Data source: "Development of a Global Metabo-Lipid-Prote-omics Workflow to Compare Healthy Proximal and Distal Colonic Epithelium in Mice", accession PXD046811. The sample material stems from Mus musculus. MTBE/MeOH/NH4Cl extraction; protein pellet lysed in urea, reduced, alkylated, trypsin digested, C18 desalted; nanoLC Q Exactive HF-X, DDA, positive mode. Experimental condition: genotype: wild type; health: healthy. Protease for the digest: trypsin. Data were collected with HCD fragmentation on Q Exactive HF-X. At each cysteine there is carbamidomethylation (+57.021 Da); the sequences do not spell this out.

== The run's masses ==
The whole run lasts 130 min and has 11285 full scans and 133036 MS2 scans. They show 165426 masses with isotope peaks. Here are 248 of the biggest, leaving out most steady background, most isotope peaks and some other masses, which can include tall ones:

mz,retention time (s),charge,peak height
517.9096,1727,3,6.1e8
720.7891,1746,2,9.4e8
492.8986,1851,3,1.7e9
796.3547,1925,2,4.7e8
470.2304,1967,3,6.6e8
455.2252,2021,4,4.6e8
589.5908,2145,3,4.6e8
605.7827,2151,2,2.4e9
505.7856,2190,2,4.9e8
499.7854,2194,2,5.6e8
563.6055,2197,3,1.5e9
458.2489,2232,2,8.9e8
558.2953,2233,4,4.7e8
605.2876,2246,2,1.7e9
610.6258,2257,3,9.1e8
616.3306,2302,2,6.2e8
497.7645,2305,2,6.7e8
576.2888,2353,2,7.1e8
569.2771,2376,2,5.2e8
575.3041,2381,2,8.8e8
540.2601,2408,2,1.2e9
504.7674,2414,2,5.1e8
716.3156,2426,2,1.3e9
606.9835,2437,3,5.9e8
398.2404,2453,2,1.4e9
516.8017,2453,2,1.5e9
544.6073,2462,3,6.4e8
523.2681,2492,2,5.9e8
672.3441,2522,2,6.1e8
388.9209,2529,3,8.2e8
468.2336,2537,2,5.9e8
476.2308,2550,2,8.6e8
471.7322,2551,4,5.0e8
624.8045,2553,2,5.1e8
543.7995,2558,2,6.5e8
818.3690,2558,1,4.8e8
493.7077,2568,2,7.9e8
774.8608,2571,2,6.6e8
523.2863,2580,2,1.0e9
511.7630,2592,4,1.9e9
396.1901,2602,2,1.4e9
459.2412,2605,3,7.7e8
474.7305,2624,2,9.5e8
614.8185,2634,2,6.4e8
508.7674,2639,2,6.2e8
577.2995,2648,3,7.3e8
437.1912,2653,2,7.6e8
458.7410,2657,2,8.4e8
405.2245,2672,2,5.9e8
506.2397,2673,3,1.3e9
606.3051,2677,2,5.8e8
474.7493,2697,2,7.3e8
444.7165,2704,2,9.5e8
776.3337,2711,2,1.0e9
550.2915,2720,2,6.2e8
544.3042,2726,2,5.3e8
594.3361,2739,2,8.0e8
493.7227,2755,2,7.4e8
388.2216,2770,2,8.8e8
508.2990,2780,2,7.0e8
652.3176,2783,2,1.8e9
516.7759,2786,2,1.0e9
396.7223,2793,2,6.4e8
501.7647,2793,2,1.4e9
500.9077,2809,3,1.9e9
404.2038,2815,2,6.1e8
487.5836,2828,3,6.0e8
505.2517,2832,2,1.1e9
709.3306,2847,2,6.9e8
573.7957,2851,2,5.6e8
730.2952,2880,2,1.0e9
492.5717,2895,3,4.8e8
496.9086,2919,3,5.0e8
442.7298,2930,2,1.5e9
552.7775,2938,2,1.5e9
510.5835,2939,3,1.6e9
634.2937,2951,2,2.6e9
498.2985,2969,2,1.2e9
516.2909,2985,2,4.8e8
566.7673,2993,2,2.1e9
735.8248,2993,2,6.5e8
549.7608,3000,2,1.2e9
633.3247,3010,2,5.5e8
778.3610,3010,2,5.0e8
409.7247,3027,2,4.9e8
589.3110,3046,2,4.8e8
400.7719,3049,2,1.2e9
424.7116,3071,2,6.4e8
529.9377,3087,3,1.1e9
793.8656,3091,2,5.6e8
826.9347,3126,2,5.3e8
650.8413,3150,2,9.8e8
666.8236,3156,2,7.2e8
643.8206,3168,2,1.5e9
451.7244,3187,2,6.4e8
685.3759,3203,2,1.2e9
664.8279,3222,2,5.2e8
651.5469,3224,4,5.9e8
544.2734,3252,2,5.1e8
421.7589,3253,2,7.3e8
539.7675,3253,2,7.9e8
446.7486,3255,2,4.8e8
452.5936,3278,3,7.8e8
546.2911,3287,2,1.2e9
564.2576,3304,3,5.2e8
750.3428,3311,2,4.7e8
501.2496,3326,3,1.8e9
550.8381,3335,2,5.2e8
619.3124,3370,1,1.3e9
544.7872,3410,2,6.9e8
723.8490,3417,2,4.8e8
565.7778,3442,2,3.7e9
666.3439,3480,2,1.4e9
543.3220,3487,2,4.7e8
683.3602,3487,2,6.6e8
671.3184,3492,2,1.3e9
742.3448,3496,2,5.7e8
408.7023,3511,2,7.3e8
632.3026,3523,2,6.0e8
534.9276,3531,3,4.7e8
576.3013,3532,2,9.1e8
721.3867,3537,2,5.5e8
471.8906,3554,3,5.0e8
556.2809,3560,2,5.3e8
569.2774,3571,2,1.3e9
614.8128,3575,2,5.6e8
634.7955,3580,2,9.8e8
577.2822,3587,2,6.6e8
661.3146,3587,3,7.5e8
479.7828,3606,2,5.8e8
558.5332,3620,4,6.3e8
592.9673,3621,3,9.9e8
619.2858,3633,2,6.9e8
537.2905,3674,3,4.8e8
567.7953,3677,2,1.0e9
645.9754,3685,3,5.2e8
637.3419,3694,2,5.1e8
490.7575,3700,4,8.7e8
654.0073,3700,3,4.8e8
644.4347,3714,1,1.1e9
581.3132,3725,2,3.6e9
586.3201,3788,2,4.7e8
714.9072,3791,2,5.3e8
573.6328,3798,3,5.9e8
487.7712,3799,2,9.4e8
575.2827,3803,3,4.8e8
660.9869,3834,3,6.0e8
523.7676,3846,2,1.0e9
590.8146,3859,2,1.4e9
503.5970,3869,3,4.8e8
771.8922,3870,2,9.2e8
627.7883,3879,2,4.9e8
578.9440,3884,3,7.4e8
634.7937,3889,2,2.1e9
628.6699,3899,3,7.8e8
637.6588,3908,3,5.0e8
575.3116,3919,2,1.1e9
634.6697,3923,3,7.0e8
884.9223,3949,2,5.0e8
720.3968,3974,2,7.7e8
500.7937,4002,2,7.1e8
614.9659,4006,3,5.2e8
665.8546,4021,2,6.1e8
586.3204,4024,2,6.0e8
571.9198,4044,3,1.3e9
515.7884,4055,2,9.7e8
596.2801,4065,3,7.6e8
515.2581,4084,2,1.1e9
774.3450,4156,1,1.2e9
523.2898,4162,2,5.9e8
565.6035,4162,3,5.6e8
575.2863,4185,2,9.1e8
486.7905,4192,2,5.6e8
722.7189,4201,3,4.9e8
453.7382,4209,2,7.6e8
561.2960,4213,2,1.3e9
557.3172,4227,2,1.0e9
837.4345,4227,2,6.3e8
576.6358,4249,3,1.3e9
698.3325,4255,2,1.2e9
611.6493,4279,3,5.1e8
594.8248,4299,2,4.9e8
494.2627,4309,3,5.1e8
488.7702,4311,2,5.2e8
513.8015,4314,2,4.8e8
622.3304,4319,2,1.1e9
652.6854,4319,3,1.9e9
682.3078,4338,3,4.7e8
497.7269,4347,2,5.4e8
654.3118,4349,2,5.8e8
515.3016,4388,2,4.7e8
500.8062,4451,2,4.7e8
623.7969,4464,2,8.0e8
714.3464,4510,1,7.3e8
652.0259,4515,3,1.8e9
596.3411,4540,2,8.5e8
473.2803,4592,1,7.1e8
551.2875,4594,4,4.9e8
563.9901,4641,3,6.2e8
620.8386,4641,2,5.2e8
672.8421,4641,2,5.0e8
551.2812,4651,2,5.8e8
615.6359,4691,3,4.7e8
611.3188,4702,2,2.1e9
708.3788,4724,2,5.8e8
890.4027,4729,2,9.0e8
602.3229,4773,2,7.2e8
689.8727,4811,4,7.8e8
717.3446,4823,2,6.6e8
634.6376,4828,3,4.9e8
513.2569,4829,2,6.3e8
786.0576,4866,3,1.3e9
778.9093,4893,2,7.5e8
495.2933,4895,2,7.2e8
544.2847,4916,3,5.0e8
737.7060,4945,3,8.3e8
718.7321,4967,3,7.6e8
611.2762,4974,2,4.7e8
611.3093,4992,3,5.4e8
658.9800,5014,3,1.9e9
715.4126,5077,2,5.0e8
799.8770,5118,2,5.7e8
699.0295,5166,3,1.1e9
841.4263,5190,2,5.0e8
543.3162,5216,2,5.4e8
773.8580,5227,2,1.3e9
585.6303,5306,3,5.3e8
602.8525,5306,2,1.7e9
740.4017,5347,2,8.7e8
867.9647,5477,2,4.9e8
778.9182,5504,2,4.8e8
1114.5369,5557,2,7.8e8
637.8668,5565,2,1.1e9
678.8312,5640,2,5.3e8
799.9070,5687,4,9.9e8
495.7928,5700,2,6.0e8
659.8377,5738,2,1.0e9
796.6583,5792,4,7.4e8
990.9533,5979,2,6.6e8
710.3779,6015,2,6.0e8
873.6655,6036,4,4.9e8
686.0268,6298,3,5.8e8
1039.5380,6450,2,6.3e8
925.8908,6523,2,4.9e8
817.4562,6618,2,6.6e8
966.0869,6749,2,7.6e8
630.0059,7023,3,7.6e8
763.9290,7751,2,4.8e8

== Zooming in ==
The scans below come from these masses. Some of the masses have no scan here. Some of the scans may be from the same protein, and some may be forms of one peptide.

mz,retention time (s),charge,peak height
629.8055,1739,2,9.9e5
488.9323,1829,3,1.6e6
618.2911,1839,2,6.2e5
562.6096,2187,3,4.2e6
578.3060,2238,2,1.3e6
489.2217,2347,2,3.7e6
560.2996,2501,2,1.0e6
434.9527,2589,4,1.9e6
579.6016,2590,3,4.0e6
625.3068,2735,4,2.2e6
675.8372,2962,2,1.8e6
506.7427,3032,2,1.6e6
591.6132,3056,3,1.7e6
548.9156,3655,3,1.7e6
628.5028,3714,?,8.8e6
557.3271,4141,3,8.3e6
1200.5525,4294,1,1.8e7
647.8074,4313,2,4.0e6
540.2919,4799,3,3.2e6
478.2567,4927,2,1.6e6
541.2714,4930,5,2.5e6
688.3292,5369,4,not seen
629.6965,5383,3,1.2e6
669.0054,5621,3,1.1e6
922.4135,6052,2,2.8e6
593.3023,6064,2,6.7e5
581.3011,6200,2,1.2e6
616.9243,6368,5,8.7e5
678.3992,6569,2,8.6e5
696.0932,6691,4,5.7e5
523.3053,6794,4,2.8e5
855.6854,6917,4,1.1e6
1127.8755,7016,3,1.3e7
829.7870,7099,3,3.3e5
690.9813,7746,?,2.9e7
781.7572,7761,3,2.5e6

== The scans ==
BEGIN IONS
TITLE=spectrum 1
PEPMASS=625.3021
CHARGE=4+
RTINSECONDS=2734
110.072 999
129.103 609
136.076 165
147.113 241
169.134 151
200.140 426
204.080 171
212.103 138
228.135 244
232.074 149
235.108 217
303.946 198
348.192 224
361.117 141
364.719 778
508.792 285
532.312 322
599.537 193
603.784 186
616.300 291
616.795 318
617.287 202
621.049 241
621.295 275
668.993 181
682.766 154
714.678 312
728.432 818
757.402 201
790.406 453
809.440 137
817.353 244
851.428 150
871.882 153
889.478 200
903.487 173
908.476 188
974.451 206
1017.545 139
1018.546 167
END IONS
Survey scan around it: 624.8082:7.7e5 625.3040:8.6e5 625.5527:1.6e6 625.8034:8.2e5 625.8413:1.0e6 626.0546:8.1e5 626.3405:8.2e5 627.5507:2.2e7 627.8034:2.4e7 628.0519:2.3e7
Fragment ions:
147.113,y(1)
532.312,y(5)
728.432,y(7)
364.719,y(7)(2+)
668.993,y(19)(3+)
714.678,y(20)(3+)
228.135,b(2)
682.766,b(12)(2+)
817.353,b(15)(2+)
129.103,y(1)-H2O
200.140,a(2)
621.049,p-NH3(4+)
110.072,imm. H
621.295,p-NH3(4+) isotope
ID: NLEHGCENSHEGVLGHPVIQSGK
Probability: 90%
From: Tripartite motif-containing 12C (Trim12c, D3Z3L3)

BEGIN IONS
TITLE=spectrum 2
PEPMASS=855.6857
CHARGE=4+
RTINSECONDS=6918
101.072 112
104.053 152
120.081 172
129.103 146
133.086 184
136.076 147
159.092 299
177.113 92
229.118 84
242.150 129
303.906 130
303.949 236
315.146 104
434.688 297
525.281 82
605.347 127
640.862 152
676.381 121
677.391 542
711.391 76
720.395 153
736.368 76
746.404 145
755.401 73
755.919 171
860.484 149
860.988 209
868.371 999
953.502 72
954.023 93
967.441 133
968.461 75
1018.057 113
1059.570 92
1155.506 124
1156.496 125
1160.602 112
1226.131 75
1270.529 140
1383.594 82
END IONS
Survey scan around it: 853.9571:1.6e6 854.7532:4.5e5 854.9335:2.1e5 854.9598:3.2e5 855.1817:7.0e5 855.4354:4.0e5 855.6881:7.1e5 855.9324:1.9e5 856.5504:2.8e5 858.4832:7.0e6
Fragment ions:
868.371,y(7)
434.688,y(7)(2+)
967.441,y(8)
1155.506,y(10)
1270.529,y(11)
1383.594,y(12)
605.347,b(11)(2+)
640.862,b(12)(2+)
676.381,b(13)(2+)
860.484,b(17)(2+)
129.103,y(1)-H2O
711.391,b(14)-NH3(2+)
746.404,b(15)-H2O(2+)
229.118,internal LD
242.150,internal QL
315.146,internal WQ
525.281,internal PIWQ
101.072,imm. Q
104.053,imm. M
120.081,imm. F
136.076,imm. Y
159.092,imm. W
860.988,b(17)(2+) isotope
ID: MKYPHIVVGALAASAPIWQLDGMVPCGEFMK with an M+3 precursor
Probability: 70%
Alternative assignments: MKYPHIVVGALAASAPIWQ(deam)LDGMVPCGEFMK with an M+2 precursor (15%)
The extra dalton could be deamidation or an isotope peak.
From: Lysosomal Pro-X carboxypeptidase (Prcp, Q7TMR0)

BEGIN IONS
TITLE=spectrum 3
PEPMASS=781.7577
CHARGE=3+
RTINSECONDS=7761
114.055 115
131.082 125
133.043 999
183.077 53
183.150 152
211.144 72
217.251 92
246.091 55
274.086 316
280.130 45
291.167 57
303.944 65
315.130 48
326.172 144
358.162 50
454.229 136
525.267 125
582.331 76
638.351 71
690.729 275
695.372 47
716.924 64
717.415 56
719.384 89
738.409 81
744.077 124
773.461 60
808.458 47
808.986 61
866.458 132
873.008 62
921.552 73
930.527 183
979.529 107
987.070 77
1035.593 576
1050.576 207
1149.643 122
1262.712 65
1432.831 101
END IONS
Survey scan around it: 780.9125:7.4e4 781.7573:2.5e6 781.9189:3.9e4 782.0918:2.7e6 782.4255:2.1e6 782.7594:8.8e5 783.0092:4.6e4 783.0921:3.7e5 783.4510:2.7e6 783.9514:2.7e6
Fragment ions:
291.167,y(3)
454.229,y(4)
582.331,y(5)
719.384,y(6)
866.458,y(7)
979.529,y(8)
1050.576,y(9)
1149.643,y(10)
1262.712,y(11)
1432.831,y(13)
716.924,y(13)(2+)
773.461,y(14)(2+)
808.986,y(15)(2+)
873.008,y(16)(2+)
930.527,y(17)(2+)
987.070,y(18)(2+)
1035.593,y(19)(2+)
690.729,y(19)(3+)
744.077,y(20)(3+)
114.055,b(1)
274.086,b(2)
246.091,a(2)
183.150,internal PL-CO
211.144,internal PL
315.130,internal DQA
326.172,internal PLD
525.267,internal PLDQA
638.351,internal PLDQAI
133.043,imm. C(cam)
ID: (ac)-ACPLDQAIGLLVAIFHKYSGK
Probability: 99%
From: Protein S100-A6 (S100a6, P14069)

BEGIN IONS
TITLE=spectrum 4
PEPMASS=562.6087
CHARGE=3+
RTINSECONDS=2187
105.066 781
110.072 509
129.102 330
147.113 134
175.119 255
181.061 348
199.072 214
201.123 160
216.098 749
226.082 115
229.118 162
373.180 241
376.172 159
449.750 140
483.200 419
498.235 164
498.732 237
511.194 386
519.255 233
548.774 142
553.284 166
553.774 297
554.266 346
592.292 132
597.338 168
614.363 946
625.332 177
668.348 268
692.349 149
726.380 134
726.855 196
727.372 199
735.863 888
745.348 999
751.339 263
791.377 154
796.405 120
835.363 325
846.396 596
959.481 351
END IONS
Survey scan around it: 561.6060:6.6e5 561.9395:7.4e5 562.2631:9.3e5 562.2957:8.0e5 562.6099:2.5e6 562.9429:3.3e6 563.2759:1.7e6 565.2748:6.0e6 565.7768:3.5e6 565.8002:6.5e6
Fragment ions:
175.119,y(1)
519.255,y(4)
745.348,y(6)
373.180,y(6)(2+)
846.396,y(7)
959.481,y(8)
548.774,y(9)(2+)
592.292,y(10)(2+)
692.349,y(12)(2+)
735.863,y(13)(2+)
216.098,b(2)
726.855,y(13)-H2O(2+)
791.377,y(14)-NH3(2+)
199.072,b(2)-NH3
201.123,internal TV
110.072,imm. H
ID: SQSTVSHLTPESQER
Probability: 99%
From: Galactose-3-O-sulfotransferase 2 (Gal3st2, Q6XQH0)

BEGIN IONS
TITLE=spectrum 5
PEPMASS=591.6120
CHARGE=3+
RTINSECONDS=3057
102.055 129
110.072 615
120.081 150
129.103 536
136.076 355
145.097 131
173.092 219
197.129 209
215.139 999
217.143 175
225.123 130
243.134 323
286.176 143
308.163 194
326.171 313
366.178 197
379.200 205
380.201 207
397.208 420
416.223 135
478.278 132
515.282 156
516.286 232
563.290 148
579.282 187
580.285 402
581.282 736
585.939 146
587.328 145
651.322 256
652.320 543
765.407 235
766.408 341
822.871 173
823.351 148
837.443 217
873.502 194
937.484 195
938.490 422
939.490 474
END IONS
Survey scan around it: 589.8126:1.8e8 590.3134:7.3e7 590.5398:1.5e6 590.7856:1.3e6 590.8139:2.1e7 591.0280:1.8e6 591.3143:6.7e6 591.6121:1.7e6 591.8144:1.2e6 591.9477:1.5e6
Fragment ions:
822.871,y(13)(2+)
585.939,p-NH3(3+)
102.055,imm. E
136.076,imm. Y
ID: KSSWWSKEEGETYR
Probability: 60%
Alternative assignments: another sequence or form (40%)
From: von Willebrand factor A domain-containing protein 8 (Vwa8, Q8CC88), if the peptide is right

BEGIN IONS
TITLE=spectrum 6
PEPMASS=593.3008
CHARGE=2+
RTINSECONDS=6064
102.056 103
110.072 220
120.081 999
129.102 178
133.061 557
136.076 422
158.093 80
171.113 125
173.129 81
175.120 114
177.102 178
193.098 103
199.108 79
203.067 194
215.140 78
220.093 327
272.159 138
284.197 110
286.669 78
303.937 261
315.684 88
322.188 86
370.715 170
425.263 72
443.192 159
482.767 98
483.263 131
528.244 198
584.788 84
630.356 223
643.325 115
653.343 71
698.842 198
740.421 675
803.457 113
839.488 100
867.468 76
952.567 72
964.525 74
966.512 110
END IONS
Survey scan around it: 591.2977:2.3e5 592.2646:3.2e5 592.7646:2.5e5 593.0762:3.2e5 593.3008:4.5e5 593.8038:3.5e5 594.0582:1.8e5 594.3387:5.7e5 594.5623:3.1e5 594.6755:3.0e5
Fragment ions:
133.061,y(1)
220.093,y(2)
803.457,b(6)
966.512,b(7)
203.067,y(2)-NH3
584.788,p-NH3(2+)
120.081,imm. F
136.076,imm. Y
ID: KWILDFYSN
Probability: 55%
Alternative assignments: another sequence or form (45%)
From: Lysosomal Pro-X carboxypeptidase (Prcp, Q7TMR0), if the peptide is right

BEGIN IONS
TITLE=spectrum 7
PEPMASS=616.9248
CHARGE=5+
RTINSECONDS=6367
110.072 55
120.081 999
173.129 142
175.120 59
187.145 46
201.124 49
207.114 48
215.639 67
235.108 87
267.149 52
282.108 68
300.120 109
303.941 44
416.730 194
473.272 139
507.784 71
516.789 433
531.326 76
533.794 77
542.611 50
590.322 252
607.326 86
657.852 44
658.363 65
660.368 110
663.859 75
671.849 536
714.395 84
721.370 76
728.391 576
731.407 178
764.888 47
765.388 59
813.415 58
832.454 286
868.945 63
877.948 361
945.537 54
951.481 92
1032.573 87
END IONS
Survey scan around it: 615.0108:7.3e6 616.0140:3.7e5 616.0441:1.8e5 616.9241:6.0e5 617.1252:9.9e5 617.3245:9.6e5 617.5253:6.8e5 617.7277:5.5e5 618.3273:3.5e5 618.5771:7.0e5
Fragment ions:
175.120,y(1)
531.326,y(4)
660.368,y(5)
731.407,y(6)
832.454,y(7)
416.730,y(7)(2+)
945.537,y(8)
473.272,y(8)(2+)
1032.573,y(9)
516.789,y(9)(2+)
590.322,y(10)(2+)
663.859,y(11)(2+)
721.370,y(12)(2+)
764.888,y(13)(2+)
813.415,y(14)(2+)
542.611,y(14)(3+)
658.363,b(6)
533.794,b(10)(2+)
607.326,b(11)(2+)
671.849,b(12)(2+)
728.391,b(13)(2+)
877.948,b(16)(2+)
951.481,b(17)(2+)
507.784,y(9)-H2O(2+)
868.945,b(16)-H2O(2+)
173.129,internal SL-CO
201.124,internal SL
207.114,internal FS-CO
235.108,internal FS
282.108,internal PSD-H2O
300.120,internal PSD
110.072,imm. H
120.081,imm. F
765.388,y(13)(2+) isotope
ID: VFRPSALASHFELPSDFFSLTAEEVKR
Probability: 99%
From: UBX domain-containing protein 6 (Ubxn6, Q99PL6)

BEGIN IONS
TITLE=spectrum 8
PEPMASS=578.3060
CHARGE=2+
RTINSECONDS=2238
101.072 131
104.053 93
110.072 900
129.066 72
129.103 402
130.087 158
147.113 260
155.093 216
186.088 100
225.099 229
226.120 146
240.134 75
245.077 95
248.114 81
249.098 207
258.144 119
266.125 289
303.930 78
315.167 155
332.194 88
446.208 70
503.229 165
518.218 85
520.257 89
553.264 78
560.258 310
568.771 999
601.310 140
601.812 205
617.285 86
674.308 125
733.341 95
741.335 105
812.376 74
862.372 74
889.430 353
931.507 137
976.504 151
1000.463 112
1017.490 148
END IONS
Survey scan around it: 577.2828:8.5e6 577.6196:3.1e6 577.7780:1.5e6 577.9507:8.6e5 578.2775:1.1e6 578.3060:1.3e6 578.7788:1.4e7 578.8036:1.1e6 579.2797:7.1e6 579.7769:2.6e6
Fragment ions:
147.113,y(1)
931.507,y(8)
225.099,b(2)
129.103,y(1)-H2O
130.087,y(1)-NH3
601.310,y(5)-NH3
520.257,b(5)-H2O
101.072,imm. Q
110.072,imm. H
ID: SHAELTEQIK
Probability: 60%
Alternative assignments: another sequence or form (40%)
From: a variant or close relative of Transport and Golgi organization protein 1 homolog (Mia3, Q8BI84), if the peptide is right

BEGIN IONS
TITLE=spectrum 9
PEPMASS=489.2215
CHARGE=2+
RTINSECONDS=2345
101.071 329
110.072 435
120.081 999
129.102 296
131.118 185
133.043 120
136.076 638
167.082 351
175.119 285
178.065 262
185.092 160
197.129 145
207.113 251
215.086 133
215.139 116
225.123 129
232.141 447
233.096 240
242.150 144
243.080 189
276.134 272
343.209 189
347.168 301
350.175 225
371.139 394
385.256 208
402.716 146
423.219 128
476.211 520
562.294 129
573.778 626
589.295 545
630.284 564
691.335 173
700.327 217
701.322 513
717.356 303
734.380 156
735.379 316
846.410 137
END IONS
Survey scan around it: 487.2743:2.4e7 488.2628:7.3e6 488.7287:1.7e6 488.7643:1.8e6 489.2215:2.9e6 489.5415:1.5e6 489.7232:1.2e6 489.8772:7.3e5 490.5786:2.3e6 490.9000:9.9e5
Fragment ions:
175.119,y(1)
232.141,y(2)
347.168,y(3)
476.211,y(4)
589.295,y(5)
717.356,y(6)
700.327,y(6)-NH3
350.175,y(6)-H2O(2+)
243.080,b(2)-H2O
371.139,b(3)-H2O
233.096,a(2)
101.071,imm. Q
ID: EMQLEDGR
Probability: 99%
From: von Willebrand factor A domain-containing protein 8 (Vwa8, Q8CC88)

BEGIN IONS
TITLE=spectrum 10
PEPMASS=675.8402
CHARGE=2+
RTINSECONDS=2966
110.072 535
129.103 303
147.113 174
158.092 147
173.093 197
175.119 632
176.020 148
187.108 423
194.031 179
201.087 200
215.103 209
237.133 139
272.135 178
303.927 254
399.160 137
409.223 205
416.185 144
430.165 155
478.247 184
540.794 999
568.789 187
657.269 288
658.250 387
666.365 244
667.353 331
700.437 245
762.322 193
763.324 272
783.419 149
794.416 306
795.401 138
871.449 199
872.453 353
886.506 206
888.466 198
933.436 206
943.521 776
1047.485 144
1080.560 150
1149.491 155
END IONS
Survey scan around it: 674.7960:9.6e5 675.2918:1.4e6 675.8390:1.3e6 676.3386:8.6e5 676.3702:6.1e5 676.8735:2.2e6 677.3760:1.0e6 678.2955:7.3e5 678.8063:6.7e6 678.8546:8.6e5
Fragment ions:
175.119,y(1)
794.416,y(6)
568.789,y(9)(2+)
215.103,b(2)
158.092,y(1)-NH3
187.108,a(2)
ID: DVENVQSEFKR
Probability: 90%
From: Tripartite motif-containing 12C (Trim12c, D3Z3L3)
Likely interfering peptide: ASLHGGEPTTIIR (2+, m/z 676.37): b(4) 409.223, y(6) 700.437, y(8) 886.506, y(9) 943.521

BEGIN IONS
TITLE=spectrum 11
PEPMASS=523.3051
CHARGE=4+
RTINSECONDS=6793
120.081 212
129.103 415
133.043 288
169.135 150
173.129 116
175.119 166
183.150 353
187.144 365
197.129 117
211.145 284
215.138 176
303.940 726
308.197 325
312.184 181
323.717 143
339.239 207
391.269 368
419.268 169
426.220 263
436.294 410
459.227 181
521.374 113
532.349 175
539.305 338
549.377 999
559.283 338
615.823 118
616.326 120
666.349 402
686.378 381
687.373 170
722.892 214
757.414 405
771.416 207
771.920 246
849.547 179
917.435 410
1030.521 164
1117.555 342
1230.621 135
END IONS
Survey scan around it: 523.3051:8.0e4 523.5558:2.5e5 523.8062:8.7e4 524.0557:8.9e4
Fragment ions:
175.119,y(1)
312.184,y(2)
426.220,y(3)
539.305,y(4)
686.378,y(5)
757.414,y(6)
917.435,y(7)
459.227,y(7)(2+)
1030.521,y(8)
1117.555,y(9)
559.283,y(9)(2+)
615.823,y(10)(2+)
666.349,y(11)(2+)
722.892,y(12)(2+)
771.416,y(13)(2+)
339.239,b(3)
436.294,b(4)
549.377,b(5)
323.717,b(6)(2+)
419.268,b(4)-NH3
532.349,b(5)-NH3
183.150,internal LP-CO
187.144,internal LT-CO
197.129,internal LT-H2O
211.145,internal LP
215.138,internal LT
308.197,internal LPP
120.081,imm. F
133.043,imm. C(cam)
616.326,y(10)(2+) isotope
771.920,y(13)(2+) isotope
ID: KLPPLPLTLSLCAFLNHR
Probability: 99%
From: Mitochondrial import receptor subunit TOM40 homolog (Tomm40, Q9QYA2)

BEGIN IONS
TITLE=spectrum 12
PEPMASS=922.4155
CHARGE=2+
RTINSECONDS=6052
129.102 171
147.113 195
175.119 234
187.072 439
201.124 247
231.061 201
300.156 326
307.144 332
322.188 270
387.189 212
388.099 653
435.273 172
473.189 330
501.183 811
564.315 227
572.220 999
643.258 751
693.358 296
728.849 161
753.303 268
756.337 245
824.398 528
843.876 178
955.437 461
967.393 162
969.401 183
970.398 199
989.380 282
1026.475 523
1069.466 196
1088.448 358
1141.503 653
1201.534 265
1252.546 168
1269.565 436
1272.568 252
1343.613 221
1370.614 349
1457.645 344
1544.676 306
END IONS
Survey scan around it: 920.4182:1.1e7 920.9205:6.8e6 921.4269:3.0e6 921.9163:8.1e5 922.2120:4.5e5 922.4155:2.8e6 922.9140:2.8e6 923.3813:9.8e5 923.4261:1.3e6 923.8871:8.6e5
Fragment ions:
175.119,y(1)
322.188,y(2)
435.273,y(3)
564.315,y(4)
693.358,y(5)
824.398,y(6)
955.437,y(7)
1026.475,y(8)
1141.503,y(9)
1269.565,y(10)
1370.614,y(11)
1457.645,y(12)
1544.676,y(13)
187.072,b(2)
300.156,b(3)
387.189,b(4)
1252.546,y(10)-NH3
201.124,internal IS
ID: GEISSTQDAMMEEIFR
Probability: 99%
From: Bleomycin hydrolase (Blmh, Q8R016)

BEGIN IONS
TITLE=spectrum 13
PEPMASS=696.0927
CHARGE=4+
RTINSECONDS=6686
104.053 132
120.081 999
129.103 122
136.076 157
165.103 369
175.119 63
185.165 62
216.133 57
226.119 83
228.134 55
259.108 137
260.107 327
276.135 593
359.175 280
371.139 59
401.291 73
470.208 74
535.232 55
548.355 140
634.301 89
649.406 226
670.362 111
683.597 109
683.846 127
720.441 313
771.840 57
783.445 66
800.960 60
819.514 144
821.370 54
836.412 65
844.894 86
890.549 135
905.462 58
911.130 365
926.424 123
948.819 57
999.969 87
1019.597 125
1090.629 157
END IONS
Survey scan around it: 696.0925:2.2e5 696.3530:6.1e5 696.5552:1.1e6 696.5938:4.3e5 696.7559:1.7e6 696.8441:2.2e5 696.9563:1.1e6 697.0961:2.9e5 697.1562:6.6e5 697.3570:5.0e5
Fragment ions:
844.894,y(14)(2+)
926.424,y(15)(2+)
999.969,y(16)(2+)
670.362,b(6)
783.445,b(7)
129.103,y(1)-H2O
104.053,imm. M
120.081,imm. F
136.076,imm. Y
ID: MKVPDVLFYDNVQHMVVMEDMLK
Probability: 60%
Alternative assignments: another sequence or form (40%)
From: von Willebrand factor A domain-containing protein 8 (Vwa8, Q8CC88), if the peptide is right
Likely interfering peptide: FQMQVLPQCGHAVHEDAPDKVAEAVATFLIR (5+, m/z 696.36): y(1) 175.119, b(2) 276.135, y(3) 401.291, b(4) 535.232, y(4) 548.355, b(5) 634.301, y(5) 649.406, y(6) 720.441, y(7) 819.514, y(8) 890.549, y(9) 1019.597, y(10) 1090.629

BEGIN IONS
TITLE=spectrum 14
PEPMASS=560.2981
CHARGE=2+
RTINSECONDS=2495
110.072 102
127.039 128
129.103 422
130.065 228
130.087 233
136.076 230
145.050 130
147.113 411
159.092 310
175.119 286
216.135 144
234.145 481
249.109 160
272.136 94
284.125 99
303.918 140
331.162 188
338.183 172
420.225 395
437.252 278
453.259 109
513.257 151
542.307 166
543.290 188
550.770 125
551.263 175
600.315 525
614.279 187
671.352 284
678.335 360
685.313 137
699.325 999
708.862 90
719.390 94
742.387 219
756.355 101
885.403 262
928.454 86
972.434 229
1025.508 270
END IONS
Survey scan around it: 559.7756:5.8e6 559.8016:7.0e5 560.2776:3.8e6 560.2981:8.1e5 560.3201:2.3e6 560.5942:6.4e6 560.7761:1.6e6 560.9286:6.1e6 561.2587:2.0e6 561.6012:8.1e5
Fragment ions:
147.113,y(1)
234.145,y(2)
719.390,y(7)
129.103,y(1)-H2O
130.087,y(1)-NH3
216.135,y(2)-H2O
284.125,b(3)-H2O
ID: TEAVIGTDVSK
Probability: 90%
From: Xin actin-binding repeat-containing protein 2 (Xirp2, Q4U4S6)
Likely interfering peptide: RAPQMDWSK (2+, m/z 559.77): y(3) 420.225, b(4) 453.259, b(6) 699.325, b(7) 885.403, b(8) 972.434

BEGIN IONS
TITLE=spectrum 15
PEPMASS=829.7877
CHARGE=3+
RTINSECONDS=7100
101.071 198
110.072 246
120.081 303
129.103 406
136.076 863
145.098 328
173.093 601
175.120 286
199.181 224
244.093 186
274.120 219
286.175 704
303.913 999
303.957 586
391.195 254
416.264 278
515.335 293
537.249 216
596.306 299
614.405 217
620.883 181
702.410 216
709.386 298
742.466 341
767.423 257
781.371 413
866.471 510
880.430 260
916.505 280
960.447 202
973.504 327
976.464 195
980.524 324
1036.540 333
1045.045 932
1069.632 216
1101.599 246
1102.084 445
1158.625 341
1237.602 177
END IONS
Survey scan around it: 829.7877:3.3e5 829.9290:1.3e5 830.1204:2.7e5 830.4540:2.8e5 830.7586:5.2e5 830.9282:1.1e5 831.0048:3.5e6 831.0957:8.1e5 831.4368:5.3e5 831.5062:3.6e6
Fragment ions:
175.120,y(1)
416.264,y(3)
515.335,y(4)
614.405,y(5)
742.466,y(6)
620.883,y(10)(2+)
702.410,y(11)(2+)
866.471,y(14)(2+)
980.524,y(16)(2+)
1045.045,y(17)(2+)
1101.599,y(18)(2+)
173.093,b(2)
286.175,b(3)
1036.540,b(18)(2+)
145.098,a(2)
101.071,imm. Q
136.076,imm. Y
ID: TALIEEVAQEYKEQLQVVLQR
Probability: 99%
From: Tripartite motif-containing 12C (Trim12c, D3Z3L3)

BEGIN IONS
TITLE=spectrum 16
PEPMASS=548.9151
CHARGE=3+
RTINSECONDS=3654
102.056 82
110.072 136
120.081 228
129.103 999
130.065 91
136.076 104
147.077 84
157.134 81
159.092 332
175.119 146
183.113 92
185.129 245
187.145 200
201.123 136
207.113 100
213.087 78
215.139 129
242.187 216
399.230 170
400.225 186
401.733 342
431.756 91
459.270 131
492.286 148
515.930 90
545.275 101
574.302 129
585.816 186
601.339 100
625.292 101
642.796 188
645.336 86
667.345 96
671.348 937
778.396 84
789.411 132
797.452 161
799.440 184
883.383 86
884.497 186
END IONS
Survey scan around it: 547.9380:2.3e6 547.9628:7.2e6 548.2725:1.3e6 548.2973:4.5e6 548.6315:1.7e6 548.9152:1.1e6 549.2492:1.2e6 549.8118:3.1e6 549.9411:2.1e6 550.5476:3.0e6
Fragment ions:
175.119,y(1)
625.292,y(5)
883.383,y(7)
642.796,y(10)(2+)
147.077,a(2)
102.056,imm. E
136.076,imm. Y
159.092,imm. W
ID: SSWWSKEEGETYR
Probability: 90%
From: von Willebrand factor A domain-containing protein 8 (Vwa8, Q8CC88)

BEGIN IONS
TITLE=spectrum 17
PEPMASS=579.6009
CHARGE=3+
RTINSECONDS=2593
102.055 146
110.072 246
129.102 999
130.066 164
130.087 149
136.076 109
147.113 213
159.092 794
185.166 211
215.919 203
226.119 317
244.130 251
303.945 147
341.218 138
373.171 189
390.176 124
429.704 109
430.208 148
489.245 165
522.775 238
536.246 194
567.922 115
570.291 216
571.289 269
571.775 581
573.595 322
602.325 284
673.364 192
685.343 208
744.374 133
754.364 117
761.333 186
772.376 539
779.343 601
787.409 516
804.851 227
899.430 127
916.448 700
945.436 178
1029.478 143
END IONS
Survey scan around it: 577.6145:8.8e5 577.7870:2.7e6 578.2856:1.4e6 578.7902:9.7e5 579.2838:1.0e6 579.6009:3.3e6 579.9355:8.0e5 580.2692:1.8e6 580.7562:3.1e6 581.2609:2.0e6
Fragment ions:
147.113,y(1)
779.343,y(7)
390.176,y(7)(2+)
685.343,b(5)
772.376,b(6)
129.102,y(1)-H2O
130.087,y(1)-NH3
761.333,y(7)-H2O
754.364,b(6)-H2O
573.595,p-H2O(3+)
102.055,imm. E
110.072,imm. H
159.092,imm. W
ID: WRVENSWGEDHGHK
Probability: 90%
From: Bleomycin hydrolase (Blmh, Q8R016)

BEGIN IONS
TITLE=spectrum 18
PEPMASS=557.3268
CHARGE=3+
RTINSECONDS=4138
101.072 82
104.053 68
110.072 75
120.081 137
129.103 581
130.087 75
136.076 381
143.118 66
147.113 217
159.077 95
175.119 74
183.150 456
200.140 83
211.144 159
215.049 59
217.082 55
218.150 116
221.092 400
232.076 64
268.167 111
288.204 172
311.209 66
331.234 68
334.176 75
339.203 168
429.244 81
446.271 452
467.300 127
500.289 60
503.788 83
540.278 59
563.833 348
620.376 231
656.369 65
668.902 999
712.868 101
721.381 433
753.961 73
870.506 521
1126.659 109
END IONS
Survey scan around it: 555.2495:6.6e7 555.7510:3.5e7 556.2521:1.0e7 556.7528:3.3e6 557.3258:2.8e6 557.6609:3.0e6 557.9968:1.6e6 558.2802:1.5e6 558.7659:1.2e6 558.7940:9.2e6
Fragment ions:
147.113,y(1)
218.150,y(2)
331.234,y(3)
870.506,y(8)
1126.659,y(11)
563.833,y(11)(2+)
620.376,y(12)(2+)
668.902,y(13)(2+)
446.271,y(13)(3+)
753.961,y(15)(2+)
221.092,b(2)
334.176,b(3)
129.103,y(1)-H2O
130.087,y(1)-NH3
200.140,y(2)-H2O
183.150,internal IP-CO
211.144,internal IP
268.167,internal GIP
339.203,internal PIGA
467.300,internal PIGAK
540.278,internal PTNVQ
101.072,imm. Q
136.076,imm. Y
ID: YGIPIGAKPTNVQLAK
Probability: 99%
From: von Willebrand factor A domain-containing protein 8 (Vwa8, Q8CC88)

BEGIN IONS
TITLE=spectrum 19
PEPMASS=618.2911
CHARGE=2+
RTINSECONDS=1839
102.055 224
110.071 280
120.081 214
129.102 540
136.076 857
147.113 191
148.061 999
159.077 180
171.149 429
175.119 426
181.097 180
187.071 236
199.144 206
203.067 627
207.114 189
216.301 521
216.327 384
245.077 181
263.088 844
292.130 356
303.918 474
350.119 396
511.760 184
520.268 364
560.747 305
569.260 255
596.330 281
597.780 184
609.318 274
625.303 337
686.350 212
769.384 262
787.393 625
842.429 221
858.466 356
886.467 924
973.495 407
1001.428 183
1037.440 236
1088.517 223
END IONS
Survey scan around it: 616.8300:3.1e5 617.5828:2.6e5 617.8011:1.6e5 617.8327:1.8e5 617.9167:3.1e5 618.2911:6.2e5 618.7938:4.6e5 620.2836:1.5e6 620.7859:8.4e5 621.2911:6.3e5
Fragment ions:
148.061,y(1)
263.088,y(2)
350.119,y(3)
1037.440,y(9)
199.144,b(2)
686.350,b(6)
787.393,b(7)
886.467,b(8)
973.495,b(9)
1088.517,b(10)
245.077,y(2)-H2O
769.384,b(7)-H2O
171.149,a(2)
858.466,a(8)
203.067,internal SD
102.055,imm. E
ID: VVSRDETVSDE
Probability: 99%
From: Cytochrome P450 3A13 (Cyp3a13, Q64464)

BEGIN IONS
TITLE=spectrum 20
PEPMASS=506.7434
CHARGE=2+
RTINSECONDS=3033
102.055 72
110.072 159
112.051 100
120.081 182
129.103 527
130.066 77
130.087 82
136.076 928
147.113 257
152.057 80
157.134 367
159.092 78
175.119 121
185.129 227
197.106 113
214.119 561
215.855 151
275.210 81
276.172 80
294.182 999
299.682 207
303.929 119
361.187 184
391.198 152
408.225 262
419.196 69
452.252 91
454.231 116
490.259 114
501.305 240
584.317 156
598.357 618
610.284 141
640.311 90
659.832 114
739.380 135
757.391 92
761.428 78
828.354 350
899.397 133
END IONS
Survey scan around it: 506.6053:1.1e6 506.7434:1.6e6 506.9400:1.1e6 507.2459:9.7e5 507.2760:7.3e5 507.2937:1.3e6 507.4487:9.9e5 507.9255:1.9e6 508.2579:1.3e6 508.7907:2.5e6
Fragment ions:
147.113,y(1)
294.182,y(2)
610.284,y(5)
828.354,y(7)
899.397,y(8)
185.129,b(2)
129.103,y(1)-H2O
130.087,y(1)-NH3
276.172,y(2)-H2O
391.198,y(3)-H2O
157.134,a(2)
120.081,imm. F
ID: LASMSNDFK
Probability: 99%
From: Syntaxin-5 (Stx5, Q8K1E0)

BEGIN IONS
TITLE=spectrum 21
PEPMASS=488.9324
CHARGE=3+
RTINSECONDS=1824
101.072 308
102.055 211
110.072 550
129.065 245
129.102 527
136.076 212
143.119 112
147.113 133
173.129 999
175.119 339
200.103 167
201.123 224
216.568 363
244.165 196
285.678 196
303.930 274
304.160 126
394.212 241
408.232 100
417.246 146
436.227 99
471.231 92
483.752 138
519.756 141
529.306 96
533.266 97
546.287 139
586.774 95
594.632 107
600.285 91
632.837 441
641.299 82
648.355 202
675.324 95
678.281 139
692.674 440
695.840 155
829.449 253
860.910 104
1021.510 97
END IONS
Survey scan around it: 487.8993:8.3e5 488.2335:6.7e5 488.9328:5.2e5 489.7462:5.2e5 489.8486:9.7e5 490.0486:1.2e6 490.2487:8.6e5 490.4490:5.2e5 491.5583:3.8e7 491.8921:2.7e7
Fragment ions:
147.113,y(1)
244.165,y(2)
829.449,y(8)
483.752,y(9)(2+)
632.837,y(12)(2+)
201.123,b(2)
129.102,y(1)-H2O
173.129,a(2)
436.227,internal AQVH
101.072,imm. Q
110.072,imm. H
ID: TVAQVHPTSATQPK
Probability: 90%
From: A-kinase anchor protein 1, mitochondrial (Akap1, O08715)

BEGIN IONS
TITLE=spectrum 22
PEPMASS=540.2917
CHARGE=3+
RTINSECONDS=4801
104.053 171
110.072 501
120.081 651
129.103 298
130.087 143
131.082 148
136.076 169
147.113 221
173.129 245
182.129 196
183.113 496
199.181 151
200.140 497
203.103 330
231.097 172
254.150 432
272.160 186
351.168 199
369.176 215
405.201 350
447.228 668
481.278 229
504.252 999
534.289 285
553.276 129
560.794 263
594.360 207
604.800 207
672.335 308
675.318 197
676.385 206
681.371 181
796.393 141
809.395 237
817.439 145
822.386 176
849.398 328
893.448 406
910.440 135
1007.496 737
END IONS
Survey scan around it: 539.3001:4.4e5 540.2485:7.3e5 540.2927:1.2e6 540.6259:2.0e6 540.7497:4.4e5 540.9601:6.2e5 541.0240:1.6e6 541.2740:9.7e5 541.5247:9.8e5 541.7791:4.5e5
Fragment ions:
147.113,y(1)
672.335,y(6)
809.395,y(7)
405.201,y(7)(2+)
910.440,y(8)
1007.496,y(9)
504.252,y(9)(2+)
560.794,y(10)(2+)
129.103,y(1)-H2O
130.087,y(1)-NH3
369.176,b(4)-NH3
481.278,b(5)-H2O
594.360,b(6)-H2O
200.140,a(2)
534.289,p-H2O(3+)
254.150,internal GTL-H2O
272.160,internal GTL
110.072,imm. H
120.081,imm. F
ID: QVGTLIPTHGFSSFK
Probability: 90%
From: Soluble calcium-activated nucleotidase 1 (Cant1, Q8VCF1)

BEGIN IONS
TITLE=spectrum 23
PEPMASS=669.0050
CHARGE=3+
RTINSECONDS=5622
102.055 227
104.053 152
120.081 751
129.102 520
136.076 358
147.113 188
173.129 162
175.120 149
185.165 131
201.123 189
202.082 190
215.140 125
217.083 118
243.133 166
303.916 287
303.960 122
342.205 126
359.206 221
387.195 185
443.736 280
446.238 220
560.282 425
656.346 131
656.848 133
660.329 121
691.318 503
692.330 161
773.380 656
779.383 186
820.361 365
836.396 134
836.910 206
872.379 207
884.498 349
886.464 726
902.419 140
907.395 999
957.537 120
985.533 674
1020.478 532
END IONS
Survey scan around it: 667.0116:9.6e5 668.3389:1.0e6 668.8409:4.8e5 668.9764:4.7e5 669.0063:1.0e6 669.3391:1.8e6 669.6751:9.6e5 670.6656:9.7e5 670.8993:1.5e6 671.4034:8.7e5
Fragment ions:
175.120,y(1)
359.206,y(3)
446.238,y(4)
560.282,y(5)
691.318,y(6)
820.361,y(7)
907.395,y(8)
1020.478,y(9)
773.380,b(7)
387.195,b(7)(2+)
886.464,b(8)
443.736,b(8)(2+)
985.533,b(9)
957.537,a(9)
173.129,internal LS-CO
201.123,internal LS
202.082,internal NS
215.140,internal LE-CO
217.083,internal SE
243.133,internal LE
342.205,internal ELV
102.055,imm. E
104.053,imm. M
ID: SRTGLEELVLSEMNSPSR
Probability: 99%
From: GRIP1-associated protein 1 (Gripap1, Q8VD04)

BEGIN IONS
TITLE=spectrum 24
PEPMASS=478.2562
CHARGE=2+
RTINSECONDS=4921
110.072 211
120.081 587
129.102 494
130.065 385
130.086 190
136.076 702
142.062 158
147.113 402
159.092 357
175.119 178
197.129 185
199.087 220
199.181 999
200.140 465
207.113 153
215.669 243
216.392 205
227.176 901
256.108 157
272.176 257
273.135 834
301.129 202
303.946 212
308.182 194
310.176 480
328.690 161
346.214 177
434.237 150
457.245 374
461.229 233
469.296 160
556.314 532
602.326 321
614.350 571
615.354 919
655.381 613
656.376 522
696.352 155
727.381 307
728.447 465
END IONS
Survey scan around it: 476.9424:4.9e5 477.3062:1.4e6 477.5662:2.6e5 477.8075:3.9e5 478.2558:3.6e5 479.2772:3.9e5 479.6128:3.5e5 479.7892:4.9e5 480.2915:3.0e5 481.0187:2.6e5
Fragment ions:
147.113,y(1)
310.176,y(2)
457.245,y(3)
556.314,y(4)
655.381,y(5)
301.129,b(2)
129.102,y(1)-H2O
130.086,y(1)-NH3
273.135,a(2)
346.214,internal VVF
120.081,imm. F
136.076,imm. Y
159.092,imm. W
ID: NWVVFYK
Probability: 99%
From: von Willebrand factor A domain-containing protein 8 (Vwa8, Q8CC88)

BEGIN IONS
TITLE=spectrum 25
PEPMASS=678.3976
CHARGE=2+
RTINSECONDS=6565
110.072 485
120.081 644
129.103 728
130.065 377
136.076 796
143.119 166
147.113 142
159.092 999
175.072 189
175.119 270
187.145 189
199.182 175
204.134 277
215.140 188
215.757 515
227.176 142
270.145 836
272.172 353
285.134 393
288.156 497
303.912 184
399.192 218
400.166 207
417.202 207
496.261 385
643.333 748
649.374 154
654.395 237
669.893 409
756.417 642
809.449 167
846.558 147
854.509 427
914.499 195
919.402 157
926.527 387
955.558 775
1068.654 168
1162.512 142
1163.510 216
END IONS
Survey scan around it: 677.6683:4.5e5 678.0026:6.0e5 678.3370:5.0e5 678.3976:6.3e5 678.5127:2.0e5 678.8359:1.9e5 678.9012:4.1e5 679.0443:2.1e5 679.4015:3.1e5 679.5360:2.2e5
Fragment ions:
147.113,y(1)
204.134,y(2)
654.395,y(6)
854.509,y(8)
955.558,y(9)
1068.654,y(10)
175.072,b(2)
288.156,b(3)
129.103,y(1)-H2O
270.145,b(3)-H2O
669.893,p-NH3(2+)
110.072,imm. H
ID: SSLLTSLSHLLGK
Probability: 99%
From: Gasdermin-A3 (Gsdma3, Q5Y4Y6) (or a close relative)
Likely interfering peptide: FHDFLGDSWGILFSHPR (3+, m/z 677.67): y(1) 175.119, y(2) 272.172, b(2) 285.134, b(3) 400.166, y(4) 496.261, y(5) 643.333, y(6) 756.417, b(8) 919.402, y(8) 926.527

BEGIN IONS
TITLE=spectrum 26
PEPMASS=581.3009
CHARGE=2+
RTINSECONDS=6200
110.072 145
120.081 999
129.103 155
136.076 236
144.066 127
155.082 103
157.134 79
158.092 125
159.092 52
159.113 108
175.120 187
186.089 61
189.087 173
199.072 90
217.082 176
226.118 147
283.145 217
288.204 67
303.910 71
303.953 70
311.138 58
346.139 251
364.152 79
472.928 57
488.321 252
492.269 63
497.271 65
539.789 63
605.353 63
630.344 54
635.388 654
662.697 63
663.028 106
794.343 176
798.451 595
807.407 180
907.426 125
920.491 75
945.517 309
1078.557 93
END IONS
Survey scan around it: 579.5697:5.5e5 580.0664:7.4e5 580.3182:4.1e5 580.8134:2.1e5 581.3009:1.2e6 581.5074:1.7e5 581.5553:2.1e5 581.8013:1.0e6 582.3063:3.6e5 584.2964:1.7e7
Fragment ions:
175.120,y(1)
288.204,y(2)
488.321,y(4)
635.388,y(5)
798.451,y(6)
945.517,y(7)
217.082,b(2)
364.152,b(3)
158.092,y(1)-NH3
199.072,b(2)-H2O
346.139,b(3)-H2O
189.087,a(2)
283.145,internal FY-CO
311.138,internal FY
120.081,imm. F
136.076,imm. Y
ID: DTFYFSILR
Probability: 99%
From: Galactose-3-O-sulfotransferase 2 (Gal3st2, Q6XQH0)

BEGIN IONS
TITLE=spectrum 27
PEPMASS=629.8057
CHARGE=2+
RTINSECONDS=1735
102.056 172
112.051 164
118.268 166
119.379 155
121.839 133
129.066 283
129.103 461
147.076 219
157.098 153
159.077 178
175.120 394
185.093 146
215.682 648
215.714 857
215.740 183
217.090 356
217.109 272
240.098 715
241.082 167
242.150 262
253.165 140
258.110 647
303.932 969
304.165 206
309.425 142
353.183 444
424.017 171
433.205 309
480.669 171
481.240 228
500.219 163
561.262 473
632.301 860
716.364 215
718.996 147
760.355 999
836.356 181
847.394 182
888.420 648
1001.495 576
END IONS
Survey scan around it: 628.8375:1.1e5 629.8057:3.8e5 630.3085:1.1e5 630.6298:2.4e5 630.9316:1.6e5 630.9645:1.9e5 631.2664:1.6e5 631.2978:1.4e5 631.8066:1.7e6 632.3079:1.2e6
Fragment ions:
175.120,y(1)
304.165,y(2)
433.205,y(3)
561.262,y(4)
632.301,y(5)
760.355,y(6)
888.420,y(7)
1001.495,y(8)
258.110,b(2)
240.098,b(2)-H2O
241.082,b(2)-NH3
353.183,b(3)-H2O
481.240,b(4)-H2O
102.056,a(1)
242.150,internal QL
ID: EQLQQAQEER
Probability: 99%
From: GRIP1-associated protein 1 (Gripap1, Q8VD04)

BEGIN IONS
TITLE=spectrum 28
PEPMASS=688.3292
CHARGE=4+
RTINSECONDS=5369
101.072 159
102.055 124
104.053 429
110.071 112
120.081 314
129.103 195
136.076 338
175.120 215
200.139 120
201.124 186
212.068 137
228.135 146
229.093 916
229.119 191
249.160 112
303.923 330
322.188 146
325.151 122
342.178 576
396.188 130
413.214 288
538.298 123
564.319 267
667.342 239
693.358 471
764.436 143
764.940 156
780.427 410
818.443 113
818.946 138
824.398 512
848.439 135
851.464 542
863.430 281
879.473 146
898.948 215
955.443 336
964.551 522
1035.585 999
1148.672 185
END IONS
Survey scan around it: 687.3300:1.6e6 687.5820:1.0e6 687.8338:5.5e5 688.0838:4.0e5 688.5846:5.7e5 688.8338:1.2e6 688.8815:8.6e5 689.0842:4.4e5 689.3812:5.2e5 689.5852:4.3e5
Fragment ions: no assignments
ID: no peptide assigned

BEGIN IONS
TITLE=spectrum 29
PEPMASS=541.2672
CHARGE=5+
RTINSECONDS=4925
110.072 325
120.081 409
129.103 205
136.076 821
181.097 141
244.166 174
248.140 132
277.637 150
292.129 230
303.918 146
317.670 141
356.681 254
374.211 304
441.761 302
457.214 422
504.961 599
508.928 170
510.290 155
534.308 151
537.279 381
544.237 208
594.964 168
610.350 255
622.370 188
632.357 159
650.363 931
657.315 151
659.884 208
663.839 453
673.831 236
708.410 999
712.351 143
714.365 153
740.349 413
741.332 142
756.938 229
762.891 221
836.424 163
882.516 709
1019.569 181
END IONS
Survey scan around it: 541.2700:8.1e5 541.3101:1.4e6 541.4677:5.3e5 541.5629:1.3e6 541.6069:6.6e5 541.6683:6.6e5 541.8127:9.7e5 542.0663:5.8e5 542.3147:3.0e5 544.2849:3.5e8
Fragment ions:
244.166,y(2)
663.839,y(11)(2+)
714.365,y(12)(2+)
762.891,y(13)(2+)
508.928,y(13)(3+)
836.424,y(14)(2+)
457.214,b(5)
277.637,b(6)(2+)
740.349,b(7)
129.103,y(1)-H2O
712.351,a(7)
110.072,imm. H
120.081,imm. F
136.076,imm. Y
ID: ARGDGPWYQFPTPEKEFIDHSPK
Probability: 90%
From: NADH dehydrogenase [ubiquinone] 1 beta subcomplex subunit 5, mitochondrial (Ndufb5, Q9CQH3)

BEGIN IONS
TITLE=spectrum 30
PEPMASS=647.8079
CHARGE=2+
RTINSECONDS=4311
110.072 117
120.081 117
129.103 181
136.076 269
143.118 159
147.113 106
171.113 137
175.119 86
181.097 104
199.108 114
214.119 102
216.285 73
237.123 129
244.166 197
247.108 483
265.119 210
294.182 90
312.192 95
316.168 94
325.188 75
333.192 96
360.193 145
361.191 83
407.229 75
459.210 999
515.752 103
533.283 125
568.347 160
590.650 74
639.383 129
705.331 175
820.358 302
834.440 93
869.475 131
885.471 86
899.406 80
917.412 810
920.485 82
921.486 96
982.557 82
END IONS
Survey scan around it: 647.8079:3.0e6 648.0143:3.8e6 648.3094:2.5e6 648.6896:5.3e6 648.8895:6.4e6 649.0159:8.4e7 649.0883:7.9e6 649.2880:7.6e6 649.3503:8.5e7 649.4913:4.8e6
Fragment ions:
175.119,y(1)
533.283,y(4)
705.331,y(6)
820.358,y(7)
917.412,y(8)
459.210,y(8)(2+)
515.752,y(9)(2+)
265.119,b(2)
899.406,y(8)-H2O
247.108,b(2)-H2O
360.193,b(3)-H2O
237.123,a(2)
294.182,internal TLP-H2O
312.192,internal TLP
136.076,imm. Y
ID: YTLPN(deam)GDTAWR
Probability: 99%
From: von Willebrand factor A domain-containing protein 8 (Vwa8, Q8CC88)

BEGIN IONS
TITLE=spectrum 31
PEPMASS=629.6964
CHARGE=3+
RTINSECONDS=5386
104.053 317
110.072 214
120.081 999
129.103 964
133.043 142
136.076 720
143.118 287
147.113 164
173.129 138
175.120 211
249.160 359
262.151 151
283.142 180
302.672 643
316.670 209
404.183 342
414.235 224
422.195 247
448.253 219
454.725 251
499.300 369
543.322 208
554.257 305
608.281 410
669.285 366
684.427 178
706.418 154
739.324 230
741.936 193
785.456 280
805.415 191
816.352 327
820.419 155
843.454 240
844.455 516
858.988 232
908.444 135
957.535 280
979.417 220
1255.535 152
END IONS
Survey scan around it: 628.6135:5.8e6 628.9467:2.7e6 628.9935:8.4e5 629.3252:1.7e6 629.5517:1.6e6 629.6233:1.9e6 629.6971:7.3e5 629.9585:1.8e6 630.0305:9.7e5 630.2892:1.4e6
Fragment ions:
147.113,y(1)
706.418,y(13)(2+)
741.936,y(14)(2+)
785.456,y(15)(2+)
858.988,y(16)(2+)
129.103,y(1)-H2O
143.118,a(2)
120.081,imm. F
ID: GLFSAITRPTPVNSLVSK
Probability: 90%
From: E3 UFM1-protein ligase 1 (Ufl1, Q8CCJ3)
Likely interfering peptide: HFHPLFEYFDYESR (3+, m/z 629.62): y(1) 175.120, y(2) 262.151, b(3) 422.195, y(4) 554.257, y(5) 669.285, y(6) 816.352, b(7) 908.444, y(7) 979.417, y(9) 1255.535

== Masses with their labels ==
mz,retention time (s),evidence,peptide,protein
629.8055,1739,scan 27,EQLQQAQEER,Gripap1
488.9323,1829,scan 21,TVAQVHPTSATQPK,Akap1
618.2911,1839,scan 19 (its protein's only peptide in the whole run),VVSRDETVSDE,Cyp3a13 (rests on one peptide)
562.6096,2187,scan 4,SQSTVSHLTPESQER,Gal3st2
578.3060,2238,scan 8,SHAELTEQIK (uncertain),"a variant or close relative of Mia3, if the peptide is right"
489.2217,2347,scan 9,EMQLEDGR,Vwa8
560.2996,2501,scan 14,TEAVIGTDVSK,Xirp2
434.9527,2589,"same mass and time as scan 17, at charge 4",WRVENSWGEDHGHK,Blmh
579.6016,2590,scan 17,WRVENSWGEDHGHK,Blmh
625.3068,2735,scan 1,NLEHGCENSHEGVLGHPVIQSGK,Trim12c
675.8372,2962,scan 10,DVENVQSEFKR,Trim12c
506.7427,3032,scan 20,LASMSNDFK,Stx5
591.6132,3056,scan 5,KSSWWSKEEGETYR (uncertain),"Vwa8, if the peptide is right"
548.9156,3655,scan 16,SSWWSKEEGETYR,Vwa8
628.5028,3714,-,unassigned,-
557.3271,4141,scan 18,YGIPIGAKPTNVQLAK,Vwa8
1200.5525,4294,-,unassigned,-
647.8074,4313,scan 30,YTLPN(deam)GDTAWR,Vwa8
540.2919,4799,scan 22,QVGTLIPTHGFSSFK,Cant1
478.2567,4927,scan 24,NWVVFYK,Vwa8
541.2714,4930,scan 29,ARGDGPWYQFPTPEKEFIDHSPK,Ndufb5
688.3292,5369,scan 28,unassigned,-
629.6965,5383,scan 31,GLFSAITRPTPVNSLVSK,Ufl1
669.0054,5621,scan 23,SRTGLEELVLSEMNSPSR,Gripap1
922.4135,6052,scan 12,GEISSTQDAMMEEIFR,Blmh
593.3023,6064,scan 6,KWILDFYSN (uncertain),"Prcp, if the peptide is right"
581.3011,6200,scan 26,DTFYFSILR,Gal3st2
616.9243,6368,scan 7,VFRPSALASHFELPSDFFSLTAEEVKR,Ubxn6
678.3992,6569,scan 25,SSLLTSLSHLLGK,Gsdma3 (or a close relative)
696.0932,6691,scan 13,MKVPDVLFYDNVQHMVVMEDMLK (uncertain),"Vwa8, if the peptide is right"
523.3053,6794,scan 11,KLPPLPLTLSLCAFLNHR,Tomm40
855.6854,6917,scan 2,MKYPHIVVGALAASAPIWQLDGMVPCGEFMK with an M+3 precursor (uncertain),Prcp
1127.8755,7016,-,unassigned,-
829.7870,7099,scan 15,TALIEEVAQEYKEQLQVVLQR,Trim12c
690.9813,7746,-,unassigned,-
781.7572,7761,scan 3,(ac)-ACPLDQAIGLLVAIFHKYSGK,S100a6

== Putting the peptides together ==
- Scans 1, 10 and 15: 3 peptides of Tripartite motif-containing 12C (Trim12c, D3Z3L3). These scans cover residues 129-149, 178-188 and 329-351 of its 497 residues.
- Scans 4 and 26: 2 peptides of Galactose-3-O-sulfotransferase 2 (Gal3st2, Q6XQH0). These scans cover residues 130-138 and 254-268 of its 394 residues.
- Scans 9, 16, 18, 24 and 30: 5 peptides of von Willebrand factor A domain-containing protein 8 (Vwa8, Q8CC88). These scans cover residues 196-203, 486-496, 1022-1037, 1216-1228 and 1237-1243 of its 1905 residues. Scans 5 and 13 may belong here too.
- Scans 12 and 17: 2 peptides of Bleomycin hydrolase (Blmh, Q8R016). These scans cover residues 203-218 and 392-405 of its 455 residues.
- Scans 23 and 27: 2 peptides of GRIP1-associated protein 1 (Gripap1, Q8VD04). These scans cover residues 535-544 and 606-623 of its 806 residues.